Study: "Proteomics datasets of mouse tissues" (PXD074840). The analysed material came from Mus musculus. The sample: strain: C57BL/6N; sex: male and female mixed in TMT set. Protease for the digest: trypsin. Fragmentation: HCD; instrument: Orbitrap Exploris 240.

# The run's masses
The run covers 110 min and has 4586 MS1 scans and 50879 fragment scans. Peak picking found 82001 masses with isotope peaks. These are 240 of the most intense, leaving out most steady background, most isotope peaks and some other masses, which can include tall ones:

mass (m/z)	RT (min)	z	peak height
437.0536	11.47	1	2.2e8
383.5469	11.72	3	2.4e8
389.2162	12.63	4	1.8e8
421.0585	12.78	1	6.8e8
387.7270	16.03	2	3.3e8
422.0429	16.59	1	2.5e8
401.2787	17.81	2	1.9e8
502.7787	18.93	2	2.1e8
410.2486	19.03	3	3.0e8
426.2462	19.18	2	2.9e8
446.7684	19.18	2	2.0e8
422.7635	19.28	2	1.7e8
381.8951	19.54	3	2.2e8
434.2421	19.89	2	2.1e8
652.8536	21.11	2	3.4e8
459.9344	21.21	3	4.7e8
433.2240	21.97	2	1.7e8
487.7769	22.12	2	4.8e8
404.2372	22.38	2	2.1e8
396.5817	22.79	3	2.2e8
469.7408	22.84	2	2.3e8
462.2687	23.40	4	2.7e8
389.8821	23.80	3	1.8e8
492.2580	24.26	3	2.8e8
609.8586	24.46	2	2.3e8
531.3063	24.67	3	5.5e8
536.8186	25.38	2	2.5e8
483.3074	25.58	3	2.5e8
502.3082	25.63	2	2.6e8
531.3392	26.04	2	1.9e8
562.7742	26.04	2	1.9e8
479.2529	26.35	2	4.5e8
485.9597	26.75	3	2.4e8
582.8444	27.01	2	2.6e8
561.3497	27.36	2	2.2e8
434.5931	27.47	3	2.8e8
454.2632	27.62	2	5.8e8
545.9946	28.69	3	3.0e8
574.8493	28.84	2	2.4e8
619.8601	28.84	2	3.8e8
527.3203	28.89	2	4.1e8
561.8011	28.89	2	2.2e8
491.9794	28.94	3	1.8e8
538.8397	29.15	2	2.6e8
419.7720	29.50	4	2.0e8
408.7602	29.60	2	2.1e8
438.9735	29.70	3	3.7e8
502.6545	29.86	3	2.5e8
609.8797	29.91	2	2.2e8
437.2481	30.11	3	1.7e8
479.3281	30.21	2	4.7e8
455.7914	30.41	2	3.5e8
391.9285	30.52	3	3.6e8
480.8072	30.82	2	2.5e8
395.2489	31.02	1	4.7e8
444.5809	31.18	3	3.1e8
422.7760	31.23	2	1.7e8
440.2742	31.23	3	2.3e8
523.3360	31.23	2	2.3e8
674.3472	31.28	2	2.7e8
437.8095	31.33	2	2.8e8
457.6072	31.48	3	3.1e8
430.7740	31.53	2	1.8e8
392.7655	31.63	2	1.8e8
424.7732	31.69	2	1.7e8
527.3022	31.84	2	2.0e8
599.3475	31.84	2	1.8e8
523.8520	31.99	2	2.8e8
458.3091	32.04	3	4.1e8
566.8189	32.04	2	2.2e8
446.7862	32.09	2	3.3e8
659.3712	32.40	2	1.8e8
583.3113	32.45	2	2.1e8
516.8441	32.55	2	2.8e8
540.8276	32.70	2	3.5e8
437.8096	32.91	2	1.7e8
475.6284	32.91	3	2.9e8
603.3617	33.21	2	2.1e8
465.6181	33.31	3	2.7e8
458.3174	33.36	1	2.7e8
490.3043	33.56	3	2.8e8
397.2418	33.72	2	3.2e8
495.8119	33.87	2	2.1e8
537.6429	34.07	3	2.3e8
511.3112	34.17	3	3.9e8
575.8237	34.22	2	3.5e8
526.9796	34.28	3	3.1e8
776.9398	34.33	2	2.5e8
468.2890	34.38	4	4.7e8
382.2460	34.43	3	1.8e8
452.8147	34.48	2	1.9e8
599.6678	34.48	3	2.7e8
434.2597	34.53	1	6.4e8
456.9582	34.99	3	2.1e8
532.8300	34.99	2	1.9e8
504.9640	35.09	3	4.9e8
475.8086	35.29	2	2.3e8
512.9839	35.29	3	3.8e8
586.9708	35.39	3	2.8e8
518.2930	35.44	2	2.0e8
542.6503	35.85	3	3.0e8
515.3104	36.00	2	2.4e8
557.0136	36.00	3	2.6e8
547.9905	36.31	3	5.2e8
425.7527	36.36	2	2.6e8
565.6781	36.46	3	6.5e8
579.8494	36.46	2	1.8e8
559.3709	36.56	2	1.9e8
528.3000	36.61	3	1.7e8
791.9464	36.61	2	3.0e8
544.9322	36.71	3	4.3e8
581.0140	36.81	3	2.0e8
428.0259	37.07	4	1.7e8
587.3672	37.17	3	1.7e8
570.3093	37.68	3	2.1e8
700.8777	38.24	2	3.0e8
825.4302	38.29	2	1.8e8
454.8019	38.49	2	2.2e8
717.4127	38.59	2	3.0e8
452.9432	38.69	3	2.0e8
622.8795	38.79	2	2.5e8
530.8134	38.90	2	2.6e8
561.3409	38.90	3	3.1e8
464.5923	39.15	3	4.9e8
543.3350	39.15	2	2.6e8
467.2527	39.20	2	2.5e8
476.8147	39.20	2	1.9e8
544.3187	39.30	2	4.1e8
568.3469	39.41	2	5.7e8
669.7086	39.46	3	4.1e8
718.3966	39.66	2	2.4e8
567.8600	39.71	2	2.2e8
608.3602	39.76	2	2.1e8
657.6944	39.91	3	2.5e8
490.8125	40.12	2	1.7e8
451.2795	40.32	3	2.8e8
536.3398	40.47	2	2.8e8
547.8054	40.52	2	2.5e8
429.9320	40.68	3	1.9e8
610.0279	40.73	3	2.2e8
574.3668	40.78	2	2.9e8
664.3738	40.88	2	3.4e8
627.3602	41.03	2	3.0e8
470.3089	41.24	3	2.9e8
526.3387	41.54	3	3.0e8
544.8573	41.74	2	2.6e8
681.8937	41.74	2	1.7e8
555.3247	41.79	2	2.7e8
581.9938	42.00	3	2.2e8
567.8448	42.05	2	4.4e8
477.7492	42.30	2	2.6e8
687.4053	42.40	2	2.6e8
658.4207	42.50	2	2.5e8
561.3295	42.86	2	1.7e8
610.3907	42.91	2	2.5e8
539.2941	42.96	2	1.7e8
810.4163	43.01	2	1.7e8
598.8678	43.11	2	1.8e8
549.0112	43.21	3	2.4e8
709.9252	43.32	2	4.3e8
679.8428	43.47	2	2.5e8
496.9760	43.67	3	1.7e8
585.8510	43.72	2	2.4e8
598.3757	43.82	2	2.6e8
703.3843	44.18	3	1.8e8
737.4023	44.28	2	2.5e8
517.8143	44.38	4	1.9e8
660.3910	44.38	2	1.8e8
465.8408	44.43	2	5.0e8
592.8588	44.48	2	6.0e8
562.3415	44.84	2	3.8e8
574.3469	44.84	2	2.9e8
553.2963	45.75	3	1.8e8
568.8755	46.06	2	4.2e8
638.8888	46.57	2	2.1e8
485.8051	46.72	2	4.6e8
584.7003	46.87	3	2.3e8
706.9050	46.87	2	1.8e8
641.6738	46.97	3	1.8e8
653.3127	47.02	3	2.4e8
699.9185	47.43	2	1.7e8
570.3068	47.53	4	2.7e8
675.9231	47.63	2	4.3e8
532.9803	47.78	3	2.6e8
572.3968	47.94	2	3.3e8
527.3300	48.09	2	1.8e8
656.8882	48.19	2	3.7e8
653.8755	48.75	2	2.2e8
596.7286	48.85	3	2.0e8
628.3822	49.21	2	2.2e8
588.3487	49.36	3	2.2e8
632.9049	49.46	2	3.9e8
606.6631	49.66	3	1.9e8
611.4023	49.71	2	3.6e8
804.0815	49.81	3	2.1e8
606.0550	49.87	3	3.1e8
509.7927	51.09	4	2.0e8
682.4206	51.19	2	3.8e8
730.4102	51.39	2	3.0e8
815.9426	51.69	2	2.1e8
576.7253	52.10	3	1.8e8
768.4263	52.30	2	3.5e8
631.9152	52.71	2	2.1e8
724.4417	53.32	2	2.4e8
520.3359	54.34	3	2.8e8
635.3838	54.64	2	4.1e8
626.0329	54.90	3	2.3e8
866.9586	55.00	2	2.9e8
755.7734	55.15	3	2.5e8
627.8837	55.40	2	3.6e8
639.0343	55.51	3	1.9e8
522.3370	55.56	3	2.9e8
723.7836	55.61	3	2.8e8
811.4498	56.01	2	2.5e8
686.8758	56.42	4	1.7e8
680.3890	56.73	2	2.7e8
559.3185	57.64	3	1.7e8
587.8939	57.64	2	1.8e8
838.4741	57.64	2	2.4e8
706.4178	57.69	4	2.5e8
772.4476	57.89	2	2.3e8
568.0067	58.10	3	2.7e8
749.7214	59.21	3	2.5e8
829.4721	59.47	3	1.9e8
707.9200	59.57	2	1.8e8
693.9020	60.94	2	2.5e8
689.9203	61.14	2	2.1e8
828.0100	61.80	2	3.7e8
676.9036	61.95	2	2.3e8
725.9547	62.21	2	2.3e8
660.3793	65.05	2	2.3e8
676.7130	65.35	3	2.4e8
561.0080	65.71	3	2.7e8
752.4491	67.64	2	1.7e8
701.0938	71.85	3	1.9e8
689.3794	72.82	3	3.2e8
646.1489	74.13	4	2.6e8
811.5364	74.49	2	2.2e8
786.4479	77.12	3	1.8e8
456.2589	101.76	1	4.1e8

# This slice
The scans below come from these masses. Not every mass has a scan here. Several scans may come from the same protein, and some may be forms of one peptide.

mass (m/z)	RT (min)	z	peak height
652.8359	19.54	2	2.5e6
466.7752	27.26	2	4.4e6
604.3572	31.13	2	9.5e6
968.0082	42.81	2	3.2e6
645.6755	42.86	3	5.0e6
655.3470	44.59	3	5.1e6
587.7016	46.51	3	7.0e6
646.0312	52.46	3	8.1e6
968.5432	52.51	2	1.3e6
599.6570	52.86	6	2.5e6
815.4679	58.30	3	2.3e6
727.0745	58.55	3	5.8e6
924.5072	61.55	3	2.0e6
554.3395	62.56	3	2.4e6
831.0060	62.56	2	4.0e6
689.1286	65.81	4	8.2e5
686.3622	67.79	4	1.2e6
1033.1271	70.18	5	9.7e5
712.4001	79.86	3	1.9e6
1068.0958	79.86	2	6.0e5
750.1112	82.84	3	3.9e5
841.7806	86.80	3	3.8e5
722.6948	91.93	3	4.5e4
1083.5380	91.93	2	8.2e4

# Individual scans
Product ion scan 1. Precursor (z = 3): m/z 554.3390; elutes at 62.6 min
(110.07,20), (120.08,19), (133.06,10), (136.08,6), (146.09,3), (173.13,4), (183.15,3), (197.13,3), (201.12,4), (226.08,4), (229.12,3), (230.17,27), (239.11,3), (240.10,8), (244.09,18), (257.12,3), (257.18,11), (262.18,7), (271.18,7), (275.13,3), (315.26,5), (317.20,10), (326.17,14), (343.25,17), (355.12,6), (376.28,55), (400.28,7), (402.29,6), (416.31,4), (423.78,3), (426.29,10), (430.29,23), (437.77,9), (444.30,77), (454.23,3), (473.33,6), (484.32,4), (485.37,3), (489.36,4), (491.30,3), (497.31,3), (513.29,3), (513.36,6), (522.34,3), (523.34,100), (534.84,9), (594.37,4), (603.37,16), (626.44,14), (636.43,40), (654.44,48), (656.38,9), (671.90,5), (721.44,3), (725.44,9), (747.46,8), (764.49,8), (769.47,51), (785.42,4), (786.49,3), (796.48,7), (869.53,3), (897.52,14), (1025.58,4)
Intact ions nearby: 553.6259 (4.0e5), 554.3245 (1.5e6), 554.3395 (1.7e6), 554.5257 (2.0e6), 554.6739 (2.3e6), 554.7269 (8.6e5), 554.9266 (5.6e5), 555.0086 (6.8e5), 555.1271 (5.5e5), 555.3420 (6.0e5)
Match: (+229.16)-LTPLDQQLFK(+229.16)
ID confidence: confident, 99%
Source protein: Glycine N-acyltransferase-like protein Keg1 (Keg1, Q9DCY0)
Matched peaks: 376.28 [y1], 523.34 [y2], 262.18 [y2²⁺], 636.43 [y3], 764.49 [y4], 343.25 [b1], 444.30 [b2], 654.44 [b4], 769.47 [b5], 897.52 [b6], 1025.58 [b7], 747.46 [y4-NH3], 426.29 [b2-H2O], 315.26 [a1], 416.31 [a2], 513.36 [a3], 626.44 [a4], 869.53 [a6], 201.12 [int LD-CO], 229.12 [int LD], 244.09 [int DQ], 257.12 [int QQ], 326.17 [int PLD], 454.23 [int PLDQ], 120.08 [immonium F], 230.17 [whole tag]

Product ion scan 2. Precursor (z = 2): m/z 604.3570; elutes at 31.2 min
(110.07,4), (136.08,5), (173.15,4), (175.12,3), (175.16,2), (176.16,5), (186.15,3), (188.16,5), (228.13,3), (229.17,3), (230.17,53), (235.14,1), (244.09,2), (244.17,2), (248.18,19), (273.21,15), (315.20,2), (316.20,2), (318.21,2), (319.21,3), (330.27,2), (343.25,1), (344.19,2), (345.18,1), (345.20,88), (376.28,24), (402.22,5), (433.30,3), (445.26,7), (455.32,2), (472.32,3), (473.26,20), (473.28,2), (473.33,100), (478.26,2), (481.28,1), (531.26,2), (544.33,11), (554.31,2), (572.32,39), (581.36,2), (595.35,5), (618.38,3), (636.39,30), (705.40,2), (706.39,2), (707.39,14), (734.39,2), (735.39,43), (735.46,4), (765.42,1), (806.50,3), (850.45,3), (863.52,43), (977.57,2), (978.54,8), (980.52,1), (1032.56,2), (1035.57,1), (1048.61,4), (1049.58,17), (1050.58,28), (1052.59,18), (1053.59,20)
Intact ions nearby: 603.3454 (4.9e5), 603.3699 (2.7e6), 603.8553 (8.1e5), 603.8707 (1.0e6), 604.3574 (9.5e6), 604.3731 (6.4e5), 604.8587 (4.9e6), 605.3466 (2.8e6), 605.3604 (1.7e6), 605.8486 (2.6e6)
Match: (+229.16)-N(+0.98)GAVYPK(+229.16)
ID confidence: confident, 99%
Source protein: Galactose mutarotase (Galm, Q8K157)
Matched peaks: 376.28 [y1], 473.33 [y2], 636.39 [y3], 735.46 [y4], 806.50 [y5], 863.52 [y6], 345.20 [b1], 402.22 [b2], 473.26 [b3], 572.32 [b4], 735.39 [b5], 455.32 [y2-H2O], 618.38 [y3-H2O], 554.31 [b4-H2O], 445.26 [a3], 544.33 [a4], 707.39 [a5], 595.35 [precursor-H2O²⁺], 228.13 [int GAV], 136.08 [immonium Y], 230.17 [whole tag]

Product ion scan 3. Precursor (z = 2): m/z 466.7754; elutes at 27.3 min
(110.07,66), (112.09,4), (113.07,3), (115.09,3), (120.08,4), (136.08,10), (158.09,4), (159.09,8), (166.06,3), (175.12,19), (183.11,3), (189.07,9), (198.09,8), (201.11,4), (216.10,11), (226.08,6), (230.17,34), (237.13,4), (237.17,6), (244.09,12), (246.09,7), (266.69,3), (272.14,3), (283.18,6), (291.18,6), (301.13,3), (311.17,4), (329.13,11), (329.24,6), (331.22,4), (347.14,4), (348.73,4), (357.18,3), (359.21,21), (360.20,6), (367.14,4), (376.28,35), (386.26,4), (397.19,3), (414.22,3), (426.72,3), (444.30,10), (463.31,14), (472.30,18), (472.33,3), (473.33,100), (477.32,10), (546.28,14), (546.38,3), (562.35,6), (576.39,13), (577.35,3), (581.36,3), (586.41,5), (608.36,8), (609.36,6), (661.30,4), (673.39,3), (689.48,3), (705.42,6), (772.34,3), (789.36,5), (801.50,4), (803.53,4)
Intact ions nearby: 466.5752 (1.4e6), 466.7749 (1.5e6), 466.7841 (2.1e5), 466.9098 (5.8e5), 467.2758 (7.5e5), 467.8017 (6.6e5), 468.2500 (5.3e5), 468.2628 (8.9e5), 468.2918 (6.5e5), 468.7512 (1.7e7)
Match: MGGTLPK(+229.16)
ID confidence: confident, 99%
Source protein: Glycine N-acyltransferase-like protein Keg1 (Keg1, Q9DCY0)
Matched peaks: 376.28 [y1], 473.33 [y2], 586.41 [y3], 801.50 [y6], 189.07 [b2], 246.09 [b3], 347.14 [b4], 329.13 [b4-H2O], 198.09 [int GGT-H2O], 216.10 [int GGT], 230.17 [whole tag]

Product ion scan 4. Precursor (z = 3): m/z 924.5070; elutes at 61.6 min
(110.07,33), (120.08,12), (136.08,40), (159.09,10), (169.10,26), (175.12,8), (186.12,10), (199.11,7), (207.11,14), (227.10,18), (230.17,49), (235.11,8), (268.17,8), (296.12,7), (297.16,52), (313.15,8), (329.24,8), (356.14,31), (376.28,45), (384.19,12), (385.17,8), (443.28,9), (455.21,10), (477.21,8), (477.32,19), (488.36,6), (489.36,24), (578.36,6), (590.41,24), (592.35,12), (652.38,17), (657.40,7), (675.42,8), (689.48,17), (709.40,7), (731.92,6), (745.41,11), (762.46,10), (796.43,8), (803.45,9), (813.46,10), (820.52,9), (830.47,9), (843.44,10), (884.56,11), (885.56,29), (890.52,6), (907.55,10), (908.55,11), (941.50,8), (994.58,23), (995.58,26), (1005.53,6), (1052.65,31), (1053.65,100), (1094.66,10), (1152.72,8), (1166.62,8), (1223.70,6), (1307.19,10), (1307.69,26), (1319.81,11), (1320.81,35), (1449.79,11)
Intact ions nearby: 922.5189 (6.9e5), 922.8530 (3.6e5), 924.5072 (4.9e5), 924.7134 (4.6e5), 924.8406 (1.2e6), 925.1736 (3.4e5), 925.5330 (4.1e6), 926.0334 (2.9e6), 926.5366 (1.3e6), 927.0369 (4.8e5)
Match: (+229.16)-VQEQELK(+229.16)YEFEQGLSEK(+229.16)
ID confidence: confident, 99%
Source protein: MICOS complex subunit Mic60 (Immt, Q8CAQ8)
Matched peaks: 376.28 [y1], 592.35 [y3], 762.46 [y5], 890.52 [y6], 1166.62 [y8], 329.24 [b1], 843.44 [b5], 657.40 [b7²⁺], 803.45 [b9²⁺], 941.50 [b11²⁺], 1005.53 [b12²⁺], 120.08 [immonium F], 136.08 [immonium Y], 230.17 [whole tag]

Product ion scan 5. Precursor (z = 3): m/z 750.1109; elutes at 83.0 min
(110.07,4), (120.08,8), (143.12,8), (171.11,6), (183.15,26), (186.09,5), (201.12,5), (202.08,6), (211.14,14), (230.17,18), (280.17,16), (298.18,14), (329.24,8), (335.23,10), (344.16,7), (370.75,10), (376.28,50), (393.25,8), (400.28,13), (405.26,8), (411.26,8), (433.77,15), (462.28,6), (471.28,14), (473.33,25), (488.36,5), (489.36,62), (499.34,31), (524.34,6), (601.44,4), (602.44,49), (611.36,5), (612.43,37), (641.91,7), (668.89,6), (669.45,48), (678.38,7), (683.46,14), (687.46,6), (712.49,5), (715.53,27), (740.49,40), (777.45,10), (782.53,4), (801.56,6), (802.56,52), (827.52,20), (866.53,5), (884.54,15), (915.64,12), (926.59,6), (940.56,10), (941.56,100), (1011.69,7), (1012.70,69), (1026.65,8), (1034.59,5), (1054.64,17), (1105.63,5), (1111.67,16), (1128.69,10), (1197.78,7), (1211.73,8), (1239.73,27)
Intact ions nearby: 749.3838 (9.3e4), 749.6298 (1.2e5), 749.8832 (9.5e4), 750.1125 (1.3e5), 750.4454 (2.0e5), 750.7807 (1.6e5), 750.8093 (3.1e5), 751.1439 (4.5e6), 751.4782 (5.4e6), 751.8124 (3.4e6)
Match: (+229.16)-LFGMVLGSAPYTVPLPK(+229.16)
ID confidence: probable, 90%
Source protein: MICOS complex subunit Mic60 (Immt, Q8CAQ8)
Matched peaks: 376.28 [y1], 473.33 [y2], 683.46 [y4], 782.53 [y5], 678.38 [b4], 777.45 [b5], 1034.59 [b8], 1105.63 [b9], 120.08 [immonium F], 230.17 [whole tag]

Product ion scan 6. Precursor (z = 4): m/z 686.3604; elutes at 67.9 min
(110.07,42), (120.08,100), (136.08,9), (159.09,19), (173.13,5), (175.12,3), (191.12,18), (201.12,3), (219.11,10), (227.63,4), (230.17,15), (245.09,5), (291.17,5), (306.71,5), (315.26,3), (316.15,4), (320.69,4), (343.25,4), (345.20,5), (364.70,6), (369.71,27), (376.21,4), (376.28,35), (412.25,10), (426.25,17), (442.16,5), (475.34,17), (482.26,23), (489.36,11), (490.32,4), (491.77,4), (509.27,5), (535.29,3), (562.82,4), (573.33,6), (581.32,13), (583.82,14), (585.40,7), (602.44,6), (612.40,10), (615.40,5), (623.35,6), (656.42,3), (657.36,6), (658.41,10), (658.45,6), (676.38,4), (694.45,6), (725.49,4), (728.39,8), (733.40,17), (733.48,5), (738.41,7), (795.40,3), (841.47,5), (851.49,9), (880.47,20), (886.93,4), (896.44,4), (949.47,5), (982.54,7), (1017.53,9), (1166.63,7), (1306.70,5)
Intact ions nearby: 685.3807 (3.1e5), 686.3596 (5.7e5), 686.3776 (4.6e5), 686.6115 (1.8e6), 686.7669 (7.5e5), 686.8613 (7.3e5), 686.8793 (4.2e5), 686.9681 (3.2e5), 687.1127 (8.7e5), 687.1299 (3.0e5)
Match: FASLDVTHAALVNSLWHFGGNEK(+229.16)
ID confidence: probable, 90%
Source protein: Glycine N-acyltransferase-like protein Keg1 (Keg1, Q9DCY0)
Matched peaks: 376.28 [y1], 676.38 [y4], 733.40 [y5], 880.47 [y6], 1017.53 [y7], 509.27 [y7²⁺], 219.11 [b2], 191.12 [a2], 173.13 [int SL-CO], 201.12 [int SL], 316.15 [int SLD], 110.07 [immonium H], 120.08 [immonium F], 159.09 [immonium W], 230.17 [whole tag]

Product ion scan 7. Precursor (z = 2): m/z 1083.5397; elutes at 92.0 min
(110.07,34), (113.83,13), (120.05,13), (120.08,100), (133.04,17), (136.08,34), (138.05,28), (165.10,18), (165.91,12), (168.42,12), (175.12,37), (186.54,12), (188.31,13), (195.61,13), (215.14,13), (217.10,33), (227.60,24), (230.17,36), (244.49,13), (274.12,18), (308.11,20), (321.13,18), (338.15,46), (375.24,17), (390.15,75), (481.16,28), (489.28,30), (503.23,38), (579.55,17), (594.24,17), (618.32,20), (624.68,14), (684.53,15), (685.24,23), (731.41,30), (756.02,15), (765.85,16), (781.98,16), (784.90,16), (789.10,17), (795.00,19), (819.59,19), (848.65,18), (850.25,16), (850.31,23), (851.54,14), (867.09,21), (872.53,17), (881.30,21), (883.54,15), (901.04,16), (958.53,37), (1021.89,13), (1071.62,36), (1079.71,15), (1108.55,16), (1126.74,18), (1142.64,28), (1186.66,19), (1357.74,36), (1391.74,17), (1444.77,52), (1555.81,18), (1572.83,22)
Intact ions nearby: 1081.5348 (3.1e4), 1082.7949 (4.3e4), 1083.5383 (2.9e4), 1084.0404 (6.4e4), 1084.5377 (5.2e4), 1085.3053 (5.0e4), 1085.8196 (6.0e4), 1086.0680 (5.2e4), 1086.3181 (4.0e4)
Match: (+42.01)-MFC(+57.02)LQSSQALQVLENSLR
ID confidence: confident, 99%
Source protein: Glycine N-acyltransferase-like protein Keg1 (Keg1, Q9DCY0)
Matched peaks: 175.12 [y1], 375.24 [y3], 489.28 [y4], 618.32 [y5], 731.41 [y6], 958.53 [y8], 1071.62 [y9], 1142.64 [y10], 1357.74 [y12], 1444.77 [y13], 1572.83 [y14], 321.13 [b2], 481.16 [b3], 594.24 [b4], 1555.81 [y14-NH3], 120.08 [immonium F], 133.04 [immonium C(cam)]

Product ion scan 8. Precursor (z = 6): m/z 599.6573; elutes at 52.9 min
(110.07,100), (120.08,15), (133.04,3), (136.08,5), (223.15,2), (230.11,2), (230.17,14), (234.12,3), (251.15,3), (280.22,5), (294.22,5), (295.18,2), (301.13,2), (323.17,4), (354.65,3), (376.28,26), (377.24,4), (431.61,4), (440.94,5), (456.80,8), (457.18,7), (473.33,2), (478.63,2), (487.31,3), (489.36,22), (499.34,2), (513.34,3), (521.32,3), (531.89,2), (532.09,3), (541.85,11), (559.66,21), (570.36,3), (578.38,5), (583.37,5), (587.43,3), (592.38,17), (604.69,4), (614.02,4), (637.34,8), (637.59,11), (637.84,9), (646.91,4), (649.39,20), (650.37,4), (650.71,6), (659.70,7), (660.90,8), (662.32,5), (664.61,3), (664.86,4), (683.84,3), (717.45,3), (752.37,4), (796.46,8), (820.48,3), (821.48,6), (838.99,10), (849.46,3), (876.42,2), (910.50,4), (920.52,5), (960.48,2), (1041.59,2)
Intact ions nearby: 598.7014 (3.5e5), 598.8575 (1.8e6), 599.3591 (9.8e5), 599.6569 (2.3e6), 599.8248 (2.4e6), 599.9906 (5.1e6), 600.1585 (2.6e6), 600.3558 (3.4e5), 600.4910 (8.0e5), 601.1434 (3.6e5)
Match: (+229.16)-K(+229.16)PVELGTHLQDYHIHGFDHNFC(+57.02)LK(+229.16)
ID confidence: confident, 99%
Source protein: Galactose mutarotase (Galm, Q8K157)
Matched peaks: 376.28 [y1], 489.36 [y2], 649.39 [y3], 796.46 [y4], 910.50 [y5], 683.84 [y9²⁺], 752.37 [y10²⁺], 587.43 [b1], 294.22 [b1²⁺], 456.80 [b4²⁺], 513.34 [b5²⁺], 541.85 [b6²⁺], 592.38 [b7²⁺], 660.90 [b8²⁺], 440.94 [b8³⁺], 717.45 [b9²⁺], 478.63 [b9³⁺], 521.32 [b10³⁺], 838.99 [b11²⁺], 559.66 [b11³⁺], 920.52 [b12²⁺], 614.02 [b12³⁺], 659.70 [b13³⁺], 849.46 [b18³⁺], 583.37 [b7-H2O²⁺], 223.15 [int HL-CO], 251.15 [int HL], 301.13 [int YH], 457.18 [int HGFD], 110.07 [immonium H], 120.08 [immonium F], 133.04 [immonium C(cam)], 136.08 [immonium Y], 230.17 [whole tag]

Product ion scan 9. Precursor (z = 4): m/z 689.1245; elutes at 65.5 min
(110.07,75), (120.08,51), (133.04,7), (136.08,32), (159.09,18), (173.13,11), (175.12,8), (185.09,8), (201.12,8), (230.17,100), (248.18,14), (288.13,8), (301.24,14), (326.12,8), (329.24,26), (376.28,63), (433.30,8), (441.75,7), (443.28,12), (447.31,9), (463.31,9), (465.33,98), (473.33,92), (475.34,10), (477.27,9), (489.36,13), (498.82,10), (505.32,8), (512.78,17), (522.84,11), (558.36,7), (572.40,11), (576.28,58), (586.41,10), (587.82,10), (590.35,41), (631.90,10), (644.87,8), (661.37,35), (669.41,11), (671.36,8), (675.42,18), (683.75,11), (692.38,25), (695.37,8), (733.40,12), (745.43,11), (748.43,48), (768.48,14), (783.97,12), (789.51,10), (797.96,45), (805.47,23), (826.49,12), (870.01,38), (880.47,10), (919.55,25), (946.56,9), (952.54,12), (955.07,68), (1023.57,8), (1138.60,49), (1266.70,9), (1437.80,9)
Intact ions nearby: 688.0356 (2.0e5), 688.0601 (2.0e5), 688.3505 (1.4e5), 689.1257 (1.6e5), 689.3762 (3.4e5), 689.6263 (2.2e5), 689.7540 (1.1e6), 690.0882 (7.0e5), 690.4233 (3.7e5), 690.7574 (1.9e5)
Compared with scan 6, the neutral mass is about 11.06 Da heavier. Recurring here: scan 6's y1, y5 and y6.
Match: (+229.16)-SLDVTHAALVNSLWHFGGNEK(+229.16)
ID confidence: probable, 90%
Source protein: Glycine N-acyltransferase-like protein Keg1 (Keg1, Q9DCY0)
Matched peaks: 376.28 [y1], 505.32 [y2], 733.40 [y5], 880.47 [y6], 745.43 [b5], 441.75 [b6²⁺], 477.27 [b7²⁺], 512.78 [b8²⁺], 1437.80 [b12], 110.07 [immonium H], 120.08 [immonium F], 159.09 [immonium W], 230.17 [whole tag]

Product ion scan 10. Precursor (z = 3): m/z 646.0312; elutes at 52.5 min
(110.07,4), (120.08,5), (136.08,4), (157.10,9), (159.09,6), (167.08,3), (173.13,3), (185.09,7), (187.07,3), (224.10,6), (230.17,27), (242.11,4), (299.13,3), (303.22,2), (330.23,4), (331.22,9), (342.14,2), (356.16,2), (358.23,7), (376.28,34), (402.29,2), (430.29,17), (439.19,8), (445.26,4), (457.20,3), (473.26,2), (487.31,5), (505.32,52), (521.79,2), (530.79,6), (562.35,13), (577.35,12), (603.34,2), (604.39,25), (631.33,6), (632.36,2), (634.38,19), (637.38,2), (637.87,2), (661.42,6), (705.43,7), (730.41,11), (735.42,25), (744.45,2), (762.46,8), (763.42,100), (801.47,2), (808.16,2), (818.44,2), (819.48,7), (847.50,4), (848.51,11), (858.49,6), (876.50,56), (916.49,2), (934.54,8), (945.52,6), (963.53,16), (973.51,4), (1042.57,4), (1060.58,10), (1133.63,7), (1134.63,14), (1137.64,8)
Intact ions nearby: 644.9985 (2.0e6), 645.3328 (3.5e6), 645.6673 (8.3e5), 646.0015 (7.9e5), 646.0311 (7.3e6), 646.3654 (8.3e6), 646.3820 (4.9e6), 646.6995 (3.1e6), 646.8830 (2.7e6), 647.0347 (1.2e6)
Match: (+229.16)-TVFGELPSGGGTVEK(+229.16)
ID confidence: confident, 99%
Source protein: Galactose mutarotase (Galm, Q8K157)
Matched peaks: 376.28 [y1], 505.32 [y2], 604.39 [y3], 705.43 [y4], 762.46 [y5], 819.48 [y6], 963.53 [y8], 530.79 [y9²⁺], 331.22 [b1], 430.29 [b2], 577.35 [b3], 634.38 [b4], 763.42 [b5], 876.50 [b6], 1060.58 [b8], 487.31 [y2-H2O], 744.45 [y5-H2O], 801.47 [y6-H2O], 945.52 [y8-H2O], 473.26 [y8-H2O²⁺], 521.79 [y9-H2O²⁺], 858.49 [b6-H2O], 1042.57 [b8-H2O], 303.22 [a1], 402.29 [a2], 735.42 [a5], 848.51 [a6], 157.10 [int PS-CO], 167.08 [int PS-H2O], 185.09 [int PS], 187.07 [int GE], 224.10 [int PSG-H2O], 242.11 [int PSG], 299.13 [int PSGG], 356.16 [int PSGGG], 457.20 [int PSGGGT], 120.08 [immonium F], 230.17 [whole tag]

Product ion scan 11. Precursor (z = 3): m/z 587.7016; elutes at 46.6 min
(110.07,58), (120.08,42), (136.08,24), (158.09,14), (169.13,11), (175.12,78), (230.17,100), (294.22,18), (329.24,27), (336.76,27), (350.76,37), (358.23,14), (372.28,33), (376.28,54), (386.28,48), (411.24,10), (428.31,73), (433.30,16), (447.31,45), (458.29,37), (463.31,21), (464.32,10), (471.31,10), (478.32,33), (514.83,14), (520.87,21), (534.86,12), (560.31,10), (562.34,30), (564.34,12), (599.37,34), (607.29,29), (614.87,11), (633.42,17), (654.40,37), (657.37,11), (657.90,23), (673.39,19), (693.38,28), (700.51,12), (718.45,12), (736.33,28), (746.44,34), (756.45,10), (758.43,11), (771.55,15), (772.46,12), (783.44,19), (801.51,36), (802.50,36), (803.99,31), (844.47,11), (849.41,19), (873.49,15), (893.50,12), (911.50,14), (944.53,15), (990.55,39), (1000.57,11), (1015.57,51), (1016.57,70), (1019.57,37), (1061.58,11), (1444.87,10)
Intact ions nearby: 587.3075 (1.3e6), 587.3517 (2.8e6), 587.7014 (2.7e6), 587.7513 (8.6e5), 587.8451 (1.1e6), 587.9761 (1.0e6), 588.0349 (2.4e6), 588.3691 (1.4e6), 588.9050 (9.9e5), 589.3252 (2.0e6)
Match: (+229.16)-K(+229.16)LAPSLMDAK(+229.16)
ID confidence: confident, 99%
Source protein: Glycine N-acyltransferase-like protein Keg1 (Keg1, Q9DCY0)
Matched peaks: 376.28 [y1], 447.31 [y2], 562.34 [y3], 693.38 [y4], 893.50 [y6], 990.55 [y7], 1061.58 [y8], 294.22 [b1²⁺], 700.51 [b2], 350.76 [b2²⁺], 771.55 [b3], 386.28 [b3²⁺], 478.32 [b5²⁺], 534.86 [b6²⁺], 657.90 [b8²⁺], 230.17 [whole tag]
Further peaks fit a co-eluting peptide: (+229.16)-VVPEEQLEAETMR (3+), giving 175.12 [y1], 428.31 [b2], 607.29 [y5], 654.40 [b4], 736.33 [y6], 783.44 [b5], 849.41 [y7], 911.50 [b6]

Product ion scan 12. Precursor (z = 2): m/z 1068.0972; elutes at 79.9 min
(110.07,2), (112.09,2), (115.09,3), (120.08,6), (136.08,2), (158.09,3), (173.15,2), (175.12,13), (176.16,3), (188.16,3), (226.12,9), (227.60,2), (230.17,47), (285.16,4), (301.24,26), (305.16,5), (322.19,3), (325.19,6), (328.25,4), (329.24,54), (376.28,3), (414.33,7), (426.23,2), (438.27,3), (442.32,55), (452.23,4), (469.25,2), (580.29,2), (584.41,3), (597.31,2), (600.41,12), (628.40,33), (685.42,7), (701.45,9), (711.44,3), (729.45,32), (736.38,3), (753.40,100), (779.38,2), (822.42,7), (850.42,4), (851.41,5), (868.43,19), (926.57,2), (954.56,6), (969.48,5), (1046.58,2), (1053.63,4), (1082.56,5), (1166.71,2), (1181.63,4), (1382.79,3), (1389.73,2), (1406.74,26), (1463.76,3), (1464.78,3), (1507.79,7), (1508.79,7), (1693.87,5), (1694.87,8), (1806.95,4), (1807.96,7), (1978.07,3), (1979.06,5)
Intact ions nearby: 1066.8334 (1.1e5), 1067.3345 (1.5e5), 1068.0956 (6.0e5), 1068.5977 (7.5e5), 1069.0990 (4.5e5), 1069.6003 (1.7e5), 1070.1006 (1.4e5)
Match: (+229.16)-VLWTPQVLTN(+0.98)GVQFFR
ID confidence: confident, 99%
Source protein: Galactose mutarotase (Galm, Q8K157)
Matched peaks: 175.12 [y1], 322.19 [y2], 469.25 [y3], 597.31 [y4], 753.40 [y6], 868.43 [y7], 969.48 [y8], 1082.56 [y9], 1181.63 [y10], 1406.74 [y12], 1507.79 [y13], 1693.87 [y14], 1806.95 [y15], 329.24 [b1], 442.32 [b2], 628.40 [b3], 729.45 [b4], 954.56 [b6], 1053.63 [b7], 1166.71 [b8], 1382.79 [b10], 158.09 [y1-NH3], 305.16 [y2-NH3], 452.23 [y3-NH3], 580.29 [y4-NH3], 736.38 [y6-NH3], 851.41 [y7-NH3], 1389.73 [y12-NH3], 711.44 [b4-H2O], 301.24 [a1], 414.33 [a2], 600.41 [a3], 701.45 [a4], 926.57 [a6], 226.12 [int PQ], 285.16 [int GVQ], 325.19 [int PQV], 426.23 [int TPQV], 438.27 [int PQVL], 112.09 [immonium R-NH3], 120.08 [immonium F], 230.17 [whole tag], 1508.79 [y13 isotope], 1694.87 [y14 isotope], 1807.96 [y15 isotope]

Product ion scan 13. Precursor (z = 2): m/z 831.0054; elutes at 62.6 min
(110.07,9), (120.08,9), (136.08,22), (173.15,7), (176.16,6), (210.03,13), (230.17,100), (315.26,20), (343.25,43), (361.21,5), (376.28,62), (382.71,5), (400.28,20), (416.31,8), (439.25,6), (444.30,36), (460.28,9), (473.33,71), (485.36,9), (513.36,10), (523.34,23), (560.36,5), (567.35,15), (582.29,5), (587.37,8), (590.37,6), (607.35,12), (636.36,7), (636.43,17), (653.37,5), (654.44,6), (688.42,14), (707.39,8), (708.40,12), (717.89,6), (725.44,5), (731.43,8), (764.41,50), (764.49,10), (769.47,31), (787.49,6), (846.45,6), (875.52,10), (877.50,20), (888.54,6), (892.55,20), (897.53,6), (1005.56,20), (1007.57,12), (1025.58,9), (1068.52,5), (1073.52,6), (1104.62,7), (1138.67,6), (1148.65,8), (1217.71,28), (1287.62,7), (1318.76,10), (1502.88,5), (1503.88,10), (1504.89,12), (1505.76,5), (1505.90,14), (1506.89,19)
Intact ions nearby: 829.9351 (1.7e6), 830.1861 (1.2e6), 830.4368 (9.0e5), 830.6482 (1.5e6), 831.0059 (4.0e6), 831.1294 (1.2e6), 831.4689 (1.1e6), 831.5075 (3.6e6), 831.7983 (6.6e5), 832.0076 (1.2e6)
Same neutral mass as scan 1, at another charge and at about the same time. Shared peaks include that scan's b4, b5, b6, b7, y1, y2, y3 and y4.
Match: (+229.16)-LTPLDQQLFK(+229.16)
ID confidence: confident, 99%
Source protein: Glycine N-acyltransferase-like protein Keg1 (Keg1, Q9DCY0)
Matched peaks: 376.28 [y1], 523.34 [y2], 636.43 [y3], 764.49 [y4], 892.55 [y5], 1007.57 [y6], 1217.71 [y8], 1318.76 [y9], 343.25 [b1], 444.30 [b2], 654.44 [b4], 769.47 [b5], 897.53 [b6], 1025.58 [b7], 1138.67 [b8], 875.52 [y5-NH3], 315.26 [a1], 416.31 [a2], 513.36 [a3], 582.29 [int PLDQQ], 120.08 [immonium F], 230.17 [whole tag]

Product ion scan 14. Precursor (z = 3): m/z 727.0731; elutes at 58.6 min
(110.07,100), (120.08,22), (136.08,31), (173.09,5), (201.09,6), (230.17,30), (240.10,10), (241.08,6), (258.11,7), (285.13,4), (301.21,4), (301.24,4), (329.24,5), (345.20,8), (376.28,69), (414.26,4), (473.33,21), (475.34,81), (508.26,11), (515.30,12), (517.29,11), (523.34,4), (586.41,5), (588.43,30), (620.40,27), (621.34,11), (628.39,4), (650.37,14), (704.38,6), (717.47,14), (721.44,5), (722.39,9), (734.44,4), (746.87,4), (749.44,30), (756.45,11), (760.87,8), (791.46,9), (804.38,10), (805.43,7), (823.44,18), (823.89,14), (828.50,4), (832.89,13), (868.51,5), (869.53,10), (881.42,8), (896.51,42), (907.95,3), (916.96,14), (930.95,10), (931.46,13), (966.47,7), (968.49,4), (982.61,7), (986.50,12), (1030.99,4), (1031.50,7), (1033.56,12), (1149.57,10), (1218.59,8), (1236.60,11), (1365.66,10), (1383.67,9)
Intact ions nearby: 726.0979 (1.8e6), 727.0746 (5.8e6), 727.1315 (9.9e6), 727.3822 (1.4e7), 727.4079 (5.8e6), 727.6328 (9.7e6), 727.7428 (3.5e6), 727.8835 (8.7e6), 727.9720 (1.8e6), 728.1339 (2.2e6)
Match: (+229.16)-VYGTVFHINQGNPFK(+229.16)
ID confidence: confident, 99%
Source protein: Glycine N-acyltransferase-like protein Keg1 (Keg1, Q9DCY0)
Matched peaks: 376.28 [y1], 523.34 [y2], 620.40 [y3], 734.44 [y4], 791.46 [y5], 329.24 [b1], 650.37 [b4], 749.44 [b5], 896.51 [b6], 1033.56 [b7], 517.29 [b7²⁺], 301.24 [a1], 721.44 [a5], 868.51 [a6], 285.13 [int FH], 110.07 [immonium H], 120.08 [immonium F], 136.08 [immonium Y], 230.17 [whole tag]
Further peaks fit a co-eluting peptide: (+229.16)-DYLTTYYSFHSGPVAEQEIVK(+229.16) (4+), giving 475.34 [y2], 508.26 [b2], 588.43 [y3], 621.34 [b3], 717.47 [y4], 722.39 [b4], 823.44 [b5], 986.50 [b6], 1149.57 [b7], 1236.60 [b8], 1383.67 [b9]

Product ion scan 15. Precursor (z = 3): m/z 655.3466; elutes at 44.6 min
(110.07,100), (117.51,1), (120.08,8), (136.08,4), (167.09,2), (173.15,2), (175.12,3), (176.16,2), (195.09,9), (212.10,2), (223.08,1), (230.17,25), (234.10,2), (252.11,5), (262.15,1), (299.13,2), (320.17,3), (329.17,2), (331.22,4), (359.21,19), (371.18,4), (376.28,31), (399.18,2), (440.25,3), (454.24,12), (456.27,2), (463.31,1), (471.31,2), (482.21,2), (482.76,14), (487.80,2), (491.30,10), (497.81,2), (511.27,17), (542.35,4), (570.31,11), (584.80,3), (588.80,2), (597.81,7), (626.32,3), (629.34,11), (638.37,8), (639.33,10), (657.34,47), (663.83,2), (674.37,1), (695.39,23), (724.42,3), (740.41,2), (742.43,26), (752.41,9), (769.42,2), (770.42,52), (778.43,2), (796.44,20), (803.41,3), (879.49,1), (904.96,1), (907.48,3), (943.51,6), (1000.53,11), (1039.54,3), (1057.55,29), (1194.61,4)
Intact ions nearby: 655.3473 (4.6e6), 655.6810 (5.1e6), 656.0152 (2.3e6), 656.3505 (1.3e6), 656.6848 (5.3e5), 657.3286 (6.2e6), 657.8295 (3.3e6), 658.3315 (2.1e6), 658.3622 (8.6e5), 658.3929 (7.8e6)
Match: (+229.16)-EPNSLHGGFTGFDK(+229.16)
ID confidence: confident, 99%
Source protein: Galactose mutarotase (Galm, Q8K157)
Matched peaks: 376.28 [y1], 491.30 [y2], 638.37 [y3], 695.39 [y4], 796.44 [y5], 943.51 [y6], 1000.53 [y7], 1057.55 [y8], 1194.61 [y9], 597.81 [y9²⁺], 803.41 [y13²⁺], 359.21 [b1], 456.27 [b2], 570.31 [b3], 657.34 [b4], 770.42 [b5], 907.48 [b6], 454.24 [b6²⁺], 482.76 [b7²⁺], 511.27 [b8²⁺], 584.80 [b9²⁺], 663.83 [b11²⁺], 778.43 [y5-H2O], 1039.54 [y8-H2O], 588.80 [y9-H2O²⁺], 639.33 [b4-H2O], 752.41 [b5-H2O], 626.32 [b10-H2O²⁺], 331.22 [a1], 629.34 [a4], 742.43 [a5], 879.49 [a6], 167.09 [int HG-CO], 195.09 [int HG], 212.10 [int PN], 252.11 [int HGG], 299.13 [int PNS], 399.18 [int HGGF], 110.07 [immonium H], 120.08 [immonium F], 230.17 [whole tag]

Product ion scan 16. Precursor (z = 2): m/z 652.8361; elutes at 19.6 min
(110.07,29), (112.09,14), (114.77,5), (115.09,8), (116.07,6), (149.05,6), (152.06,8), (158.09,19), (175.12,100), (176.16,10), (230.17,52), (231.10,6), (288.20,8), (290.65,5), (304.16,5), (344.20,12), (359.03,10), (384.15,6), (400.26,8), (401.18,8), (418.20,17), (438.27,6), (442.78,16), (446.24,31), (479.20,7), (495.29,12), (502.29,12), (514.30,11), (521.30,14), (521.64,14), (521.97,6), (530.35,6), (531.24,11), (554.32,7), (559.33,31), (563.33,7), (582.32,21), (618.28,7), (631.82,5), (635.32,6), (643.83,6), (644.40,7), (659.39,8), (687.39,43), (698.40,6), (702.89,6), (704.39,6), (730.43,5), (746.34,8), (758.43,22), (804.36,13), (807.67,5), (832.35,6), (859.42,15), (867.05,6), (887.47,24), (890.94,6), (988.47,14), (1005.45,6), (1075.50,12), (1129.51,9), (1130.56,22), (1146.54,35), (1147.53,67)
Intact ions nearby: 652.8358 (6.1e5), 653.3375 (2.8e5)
Match: (+229.16)-SEIQAEQDR
ID confidence: confident, 99%
Source protein: MICOS complex subunit Mic60 (Immt, Q8CAQ8)
Matched peaks: 175.12 [y1], 418.20 [y3], 618.28 [y5], 746.34 [y6], 859.42 [y7], 988.47 [y8], 446.24 [b2], 559.33 [b3], 687.39 [b4], 758.43 [b5], 887.47 [b6], 1130.56 [b8], 158.09 [y1-NH3], 401.18 [y3-NH3], 659.39 [a4], 730.43 [a5], 643.83 [precursor-H2O²⁺], 112.09 [immonium R-NH3], 230.17 [whole tag]

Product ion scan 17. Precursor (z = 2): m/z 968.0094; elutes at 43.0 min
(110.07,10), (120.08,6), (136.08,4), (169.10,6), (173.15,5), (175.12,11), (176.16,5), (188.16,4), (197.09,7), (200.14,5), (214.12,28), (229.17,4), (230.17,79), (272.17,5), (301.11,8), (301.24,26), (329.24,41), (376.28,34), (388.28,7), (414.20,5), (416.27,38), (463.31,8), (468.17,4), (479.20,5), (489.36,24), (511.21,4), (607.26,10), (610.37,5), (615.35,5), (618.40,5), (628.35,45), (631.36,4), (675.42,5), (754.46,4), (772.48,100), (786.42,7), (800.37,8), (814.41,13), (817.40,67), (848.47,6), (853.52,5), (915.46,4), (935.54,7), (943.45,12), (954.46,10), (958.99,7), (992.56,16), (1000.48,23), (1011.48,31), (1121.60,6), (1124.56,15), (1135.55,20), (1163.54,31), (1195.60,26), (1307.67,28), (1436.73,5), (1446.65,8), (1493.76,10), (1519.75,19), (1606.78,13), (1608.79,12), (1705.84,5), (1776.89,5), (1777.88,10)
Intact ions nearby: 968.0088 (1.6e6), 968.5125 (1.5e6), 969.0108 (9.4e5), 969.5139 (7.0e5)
Match: (+229.16)-VSPDGEEGYPGELK(+229.16)
ID confidence: confident, 99%
Source protein: Galactose mutarotase (Galm, Q8K157)
Matched peaks: 376.28 [y1], 489.36 [y2], 618.40 [y3], 675.42 [y4], 772.48 [y5], 935.54 [y6], 992.56 [y7], 1121.60 [y8], 1307.67 [y10], 1519.75 [y12], 1606.78 [y13], 329.24 [b1], 416.27 [b2], 628.35 [b4], 814.41 [b6], 943.45 [b7], 1000.48 [b8], 1163.54 [b9], 1446.65 [b12], 754.46 [y5-H2O], 301.24 [a1], 388.28 [a2], 786.42 [a6], 915.46 [a7], 1135.55 [a9], 136.08 [immonium Y], 230.17 [whole tag]

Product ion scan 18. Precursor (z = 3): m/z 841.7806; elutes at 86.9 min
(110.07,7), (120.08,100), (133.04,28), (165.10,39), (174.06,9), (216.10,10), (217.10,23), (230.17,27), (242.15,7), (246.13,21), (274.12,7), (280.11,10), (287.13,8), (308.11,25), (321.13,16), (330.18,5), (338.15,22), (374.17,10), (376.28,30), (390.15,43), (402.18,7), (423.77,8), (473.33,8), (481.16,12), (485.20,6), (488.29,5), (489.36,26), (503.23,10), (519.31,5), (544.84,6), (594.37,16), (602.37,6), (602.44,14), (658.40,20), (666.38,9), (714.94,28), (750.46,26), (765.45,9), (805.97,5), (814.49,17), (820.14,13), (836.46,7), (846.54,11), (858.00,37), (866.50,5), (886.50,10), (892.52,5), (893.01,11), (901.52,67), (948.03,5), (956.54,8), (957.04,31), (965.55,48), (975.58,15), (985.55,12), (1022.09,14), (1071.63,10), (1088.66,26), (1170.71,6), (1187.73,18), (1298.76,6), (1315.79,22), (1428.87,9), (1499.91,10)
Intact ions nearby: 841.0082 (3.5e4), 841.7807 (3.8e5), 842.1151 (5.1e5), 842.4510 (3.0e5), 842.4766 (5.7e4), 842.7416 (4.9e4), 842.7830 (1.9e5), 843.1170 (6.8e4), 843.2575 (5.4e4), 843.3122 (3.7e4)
Against scan 7, the neutral mass is about 357.26 Da heavier. Shared peaks include that scan's b2 and b3. Shifted by that mass: that scan's y4 to 846.54 (y5 here), y5 to 975.58 (y6 here), y6 to 1088.66 (y7 here), y8 to 1315.79 (y9 here), y9 to 1428.87 (y10 here).
Match: (+42.01)-MFC(+57.02)LQSSQALQVLENSLRK(+229.16)
ID confidence: confident, 98%
Source protein: Glycine N-acyltransferase-like protein Keg1 (Keg1, Q9DCY0)
Matched peaks: 376.28 [y1], 846.54 [y5], 423.77 [y5²⁺], 975.58 [y6], 488.29 [y6²⁺], 1088.66 [y7], 544.84 [y7²⁺], 1187.73 [y8], 594.37 [y8²⁺], 1315.79 [y9], 658.40 [y9²⁺], 1428.87 [y10], 714.94 [y10²⁺], 1499.91 [y11], 750.46 [y11²⁺], 814.49 [y12²⁺], 858.00 [y13²⁺], 901.52 [y14²⁺], 965.55 [y15²⁺], 1022.09 [y16²⁺], 174.06 [b1], 321.13 [b2], 481.16 [b3], 1071.63 [y7-NH3], 1170.71 [y8-NH3], 1298.76 [y9-NH3], 805.97 [y12-NH3²⁺], 892.52 [y14-H2O²⁺], 893.01 [y14-NH3²⁺], 956.54 [y15-H2O²⁺], 957.04 [y15-NH3²⁺], 216.10 [int QS], 242.15 [int LQ], 246.13 [int C(+57.02)L-CO], 274.12 [int C(+57.02)L], 280.11 [int FC(+57.02)-CO], 287.13 [int SQA], 308.11 [int FC(+57.02)], 374.17 [int SSQA], 402.18 [int C(+57.02)LQ], 120.08 [immonium F], 133.04 [immonium C(cam)], 230.17 [whole tag]

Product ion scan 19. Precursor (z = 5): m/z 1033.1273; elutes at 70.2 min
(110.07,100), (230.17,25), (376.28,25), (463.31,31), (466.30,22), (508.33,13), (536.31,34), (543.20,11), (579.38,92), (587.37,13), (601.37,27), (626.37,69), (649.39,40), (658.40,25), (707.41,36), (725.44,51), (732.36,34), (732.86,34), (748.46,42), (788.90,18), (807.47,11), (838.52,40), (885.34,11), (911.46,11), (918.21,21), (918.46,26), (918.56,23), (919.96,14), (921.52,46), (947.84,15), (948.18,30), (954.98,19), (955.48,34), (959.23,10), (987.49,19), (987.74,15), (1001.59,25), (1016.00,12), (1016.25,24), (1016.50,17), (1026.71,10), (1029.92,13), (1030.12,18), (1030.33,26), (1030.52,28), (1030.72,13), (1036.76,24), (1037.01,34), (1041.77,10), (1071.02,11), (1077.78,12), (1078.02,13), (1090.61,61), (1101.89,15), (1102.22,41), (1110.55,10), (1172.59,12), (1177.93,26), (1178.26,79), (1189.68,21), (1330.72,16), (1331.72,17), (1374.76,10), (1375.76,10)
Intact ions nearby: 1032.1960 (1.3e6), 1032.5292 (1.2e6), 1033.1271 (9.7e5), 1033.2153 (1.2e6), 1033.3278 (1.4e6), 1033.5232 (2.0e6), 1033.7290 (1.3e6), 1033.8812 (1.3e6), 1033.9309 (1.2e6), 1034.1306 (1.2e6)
Match: (+229.16)-TLVDK(+229.16)WPDFNTVVIRPQEEDMTDDLDHYNNTYLVYSK(+229.16)
ID confidence: probable, 90%
Source protein: Glycine N-acyltransferase-like protein Keg1 (Keg1, Q9DCY0)
Matched peaks: 376.28 [y1], 463.31 [y2], 626.37 [y3], 725.44 [y4], 838.52 [y5], 1001.59 [y6], 1330.72 [y9], 987.49 [y14²⁺], 658.40 [b4], 508.33 [b5²⁺], 601.37 [b6²⁺], 707.41 [b8²⁺], 947.84 [b20³⁺], 1101.89 [b24³⁺], 1177.93 [b26³⁺], 110.07 [immonium H], 230.17 [whole tag], 948.18 [b20³⁺ isotope], 1102.22 [b24³⁺ isotope], 1178.26 [b26³⁺ isotope], 1331.72 [y9 isotope]

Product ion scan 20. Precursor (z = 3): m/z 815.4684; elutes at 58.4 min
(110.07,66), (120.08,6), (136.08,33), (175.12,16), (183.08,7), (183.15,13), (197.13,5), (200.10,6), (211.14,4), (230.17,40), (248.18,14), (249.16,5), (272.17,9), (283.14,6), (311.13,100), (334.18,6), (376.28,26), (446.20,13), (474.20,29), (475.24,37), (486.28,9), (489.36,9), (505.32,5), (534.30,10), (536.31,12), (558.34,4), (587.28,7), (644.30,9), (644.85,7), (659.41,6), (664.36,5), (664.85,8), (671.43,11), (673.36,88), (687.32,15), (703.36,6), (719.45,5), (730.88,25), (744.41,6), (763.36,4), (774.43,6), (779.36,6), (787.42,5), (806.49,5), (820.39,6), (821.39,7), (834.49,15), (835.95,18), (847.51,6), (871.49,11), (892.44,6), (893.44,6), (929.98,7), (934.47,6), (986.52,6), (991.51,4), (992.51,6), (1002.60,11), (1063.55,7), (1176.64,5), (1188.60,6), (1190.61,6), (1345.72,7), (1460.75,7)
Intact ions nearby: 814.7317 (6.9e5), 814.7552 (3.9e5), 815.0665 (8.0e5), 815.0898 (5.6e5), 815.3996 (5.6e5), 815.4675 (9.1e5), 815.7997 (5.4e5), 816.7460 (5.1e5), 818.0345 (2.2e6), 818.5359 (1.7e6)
Match: (+229.16)-QSLIYHVASQQIQTLEK(+229.16)
ID confidence: confident, 99%
Source protein: Glycine N-acyltransferase-like protein Keg1 (Keg1, Q9DCY0)
Matched peaks: 376.28 [y1], 505.32 [y2], 719.45 [y4], 847.51 [y5], 558.34 [b3], 671.43 [b4], 834.49 [b5], 486.28 [b6²⁺], 110.07 [immonium H], 136.08 [immonium Y], 230.17 [whole tag]

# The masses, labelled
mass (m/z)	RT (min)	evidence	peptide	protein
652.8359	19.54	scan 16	(+229.16)-SEIQAEQDR	Immt
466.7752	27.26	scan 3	MGGTLPK(+229.16)	Keg1
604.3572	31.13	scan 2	(+229.16)-N(+0.98)GAVYPK(+229.16)	Galm
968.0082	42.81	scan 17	(+229.16)-VSPDGEEGYPGELK(+229.16)	Galm
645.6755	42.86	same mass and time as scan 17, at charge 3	(+229.16)-VSPDGEEGYPGELK(+229.16)	Galm
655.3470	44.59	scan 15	(+229.16)-EPNSLHGGFTGFDK(+229.16)	Galm
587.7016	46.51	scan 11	(+229.16)-K(+229.16)LAPSLMDAK(+229.16)	Keg1
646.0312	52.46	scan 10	(+229.16)-TVFGELPSGGGTVEK(+229.16)	Galm
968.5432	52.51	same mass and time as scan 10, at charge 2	(+229.16)-TVFGELPSGGGTVEK(+229.16)	Galm
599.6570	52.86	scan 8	(+229.16)-K(+229.16)PVELGTHLQDYHIHGFDHNFC(+57.02)LK(+229.16)	Galm
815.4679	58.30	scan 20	(+229.16)-QSLIYHVASQQIQTLEK(+229.16)	Keg1
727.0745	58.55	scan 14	(+229.16)-VYGTVFHINQGNPFK(+229.16)	Keg1
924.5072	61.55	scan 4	(+229.16)-VQEQELK(+229.16)YEFEQGLSEK(+229.16)	Immt
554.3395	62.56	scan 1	(+229.16)-LTPLDQQLFK(+229.16)	Keg1
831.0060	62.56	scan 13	(+229.16)-LTPLDQQLFK(+229.16)	Keg1
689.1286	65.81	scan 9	(+229.16)-SLDVTHAALVNSLWHFGGNEK(+229.16)	Keg1
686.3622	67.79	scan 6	FASLDVTHAALVNSLWHFGGNEK(+229.16)	Keg1
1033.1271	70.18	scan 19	(+229.16)-TLVDK(+229.16)WPDFNTVVIRPQEEDMTDDLDHYNNTYLVYSK(+229.16)	Keg1
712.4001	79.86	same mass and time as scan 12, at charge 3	(+229.16)-VLWTPQVLTN(+0.98)GVQFFR	Galm
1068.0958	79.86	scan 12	(+229.16)-VLWTPQVLTN(+0.98)GVQFFR	Galm
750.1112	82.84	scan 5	(+229.16)-LFGMVLGSAPYTVPLPK(+229.16)	Immt
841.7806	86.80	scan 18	(+42.01)-MFC(+57.02)LQSSQALQVLENSLRK(+229.16)	Keg1
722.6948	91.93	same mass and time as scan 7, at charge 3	(+42.01)-MFC(+57.02)LQSSQALQVLENSLR	Keg1
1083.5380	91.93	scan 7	(+42.01)-MFC(+57.02)LQSSQALQVLENSLR	Keg1

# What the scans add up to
- Scans 1, 3, 6, 7, 9, 11, 13, 14, 18, 19 and 20: 10 peptides of Glycine N-acyltransferase-like protein Keg1 (Keg1, Q9DCY0). These scans cover residues 1-19, 27-41, 44-80, 141-150, 159-191, 229-235 and 239-255 of its 295 residues.
- Scans 2, 8, 10, 12, 15 and 17: 6 peptides of Galactose mutarotase (Galm, Q8K157). These scans cover residues 7-21, 102-145, 226-249 and 294-300 of its 342 residues.
- Scans 4, 5 and 16: 3 peptides of MICOS complex subunit Mic60 (Immt, Q8CAQ8). These scans cover residues 85-101, 457-465 and 499-515 of its 757 residues.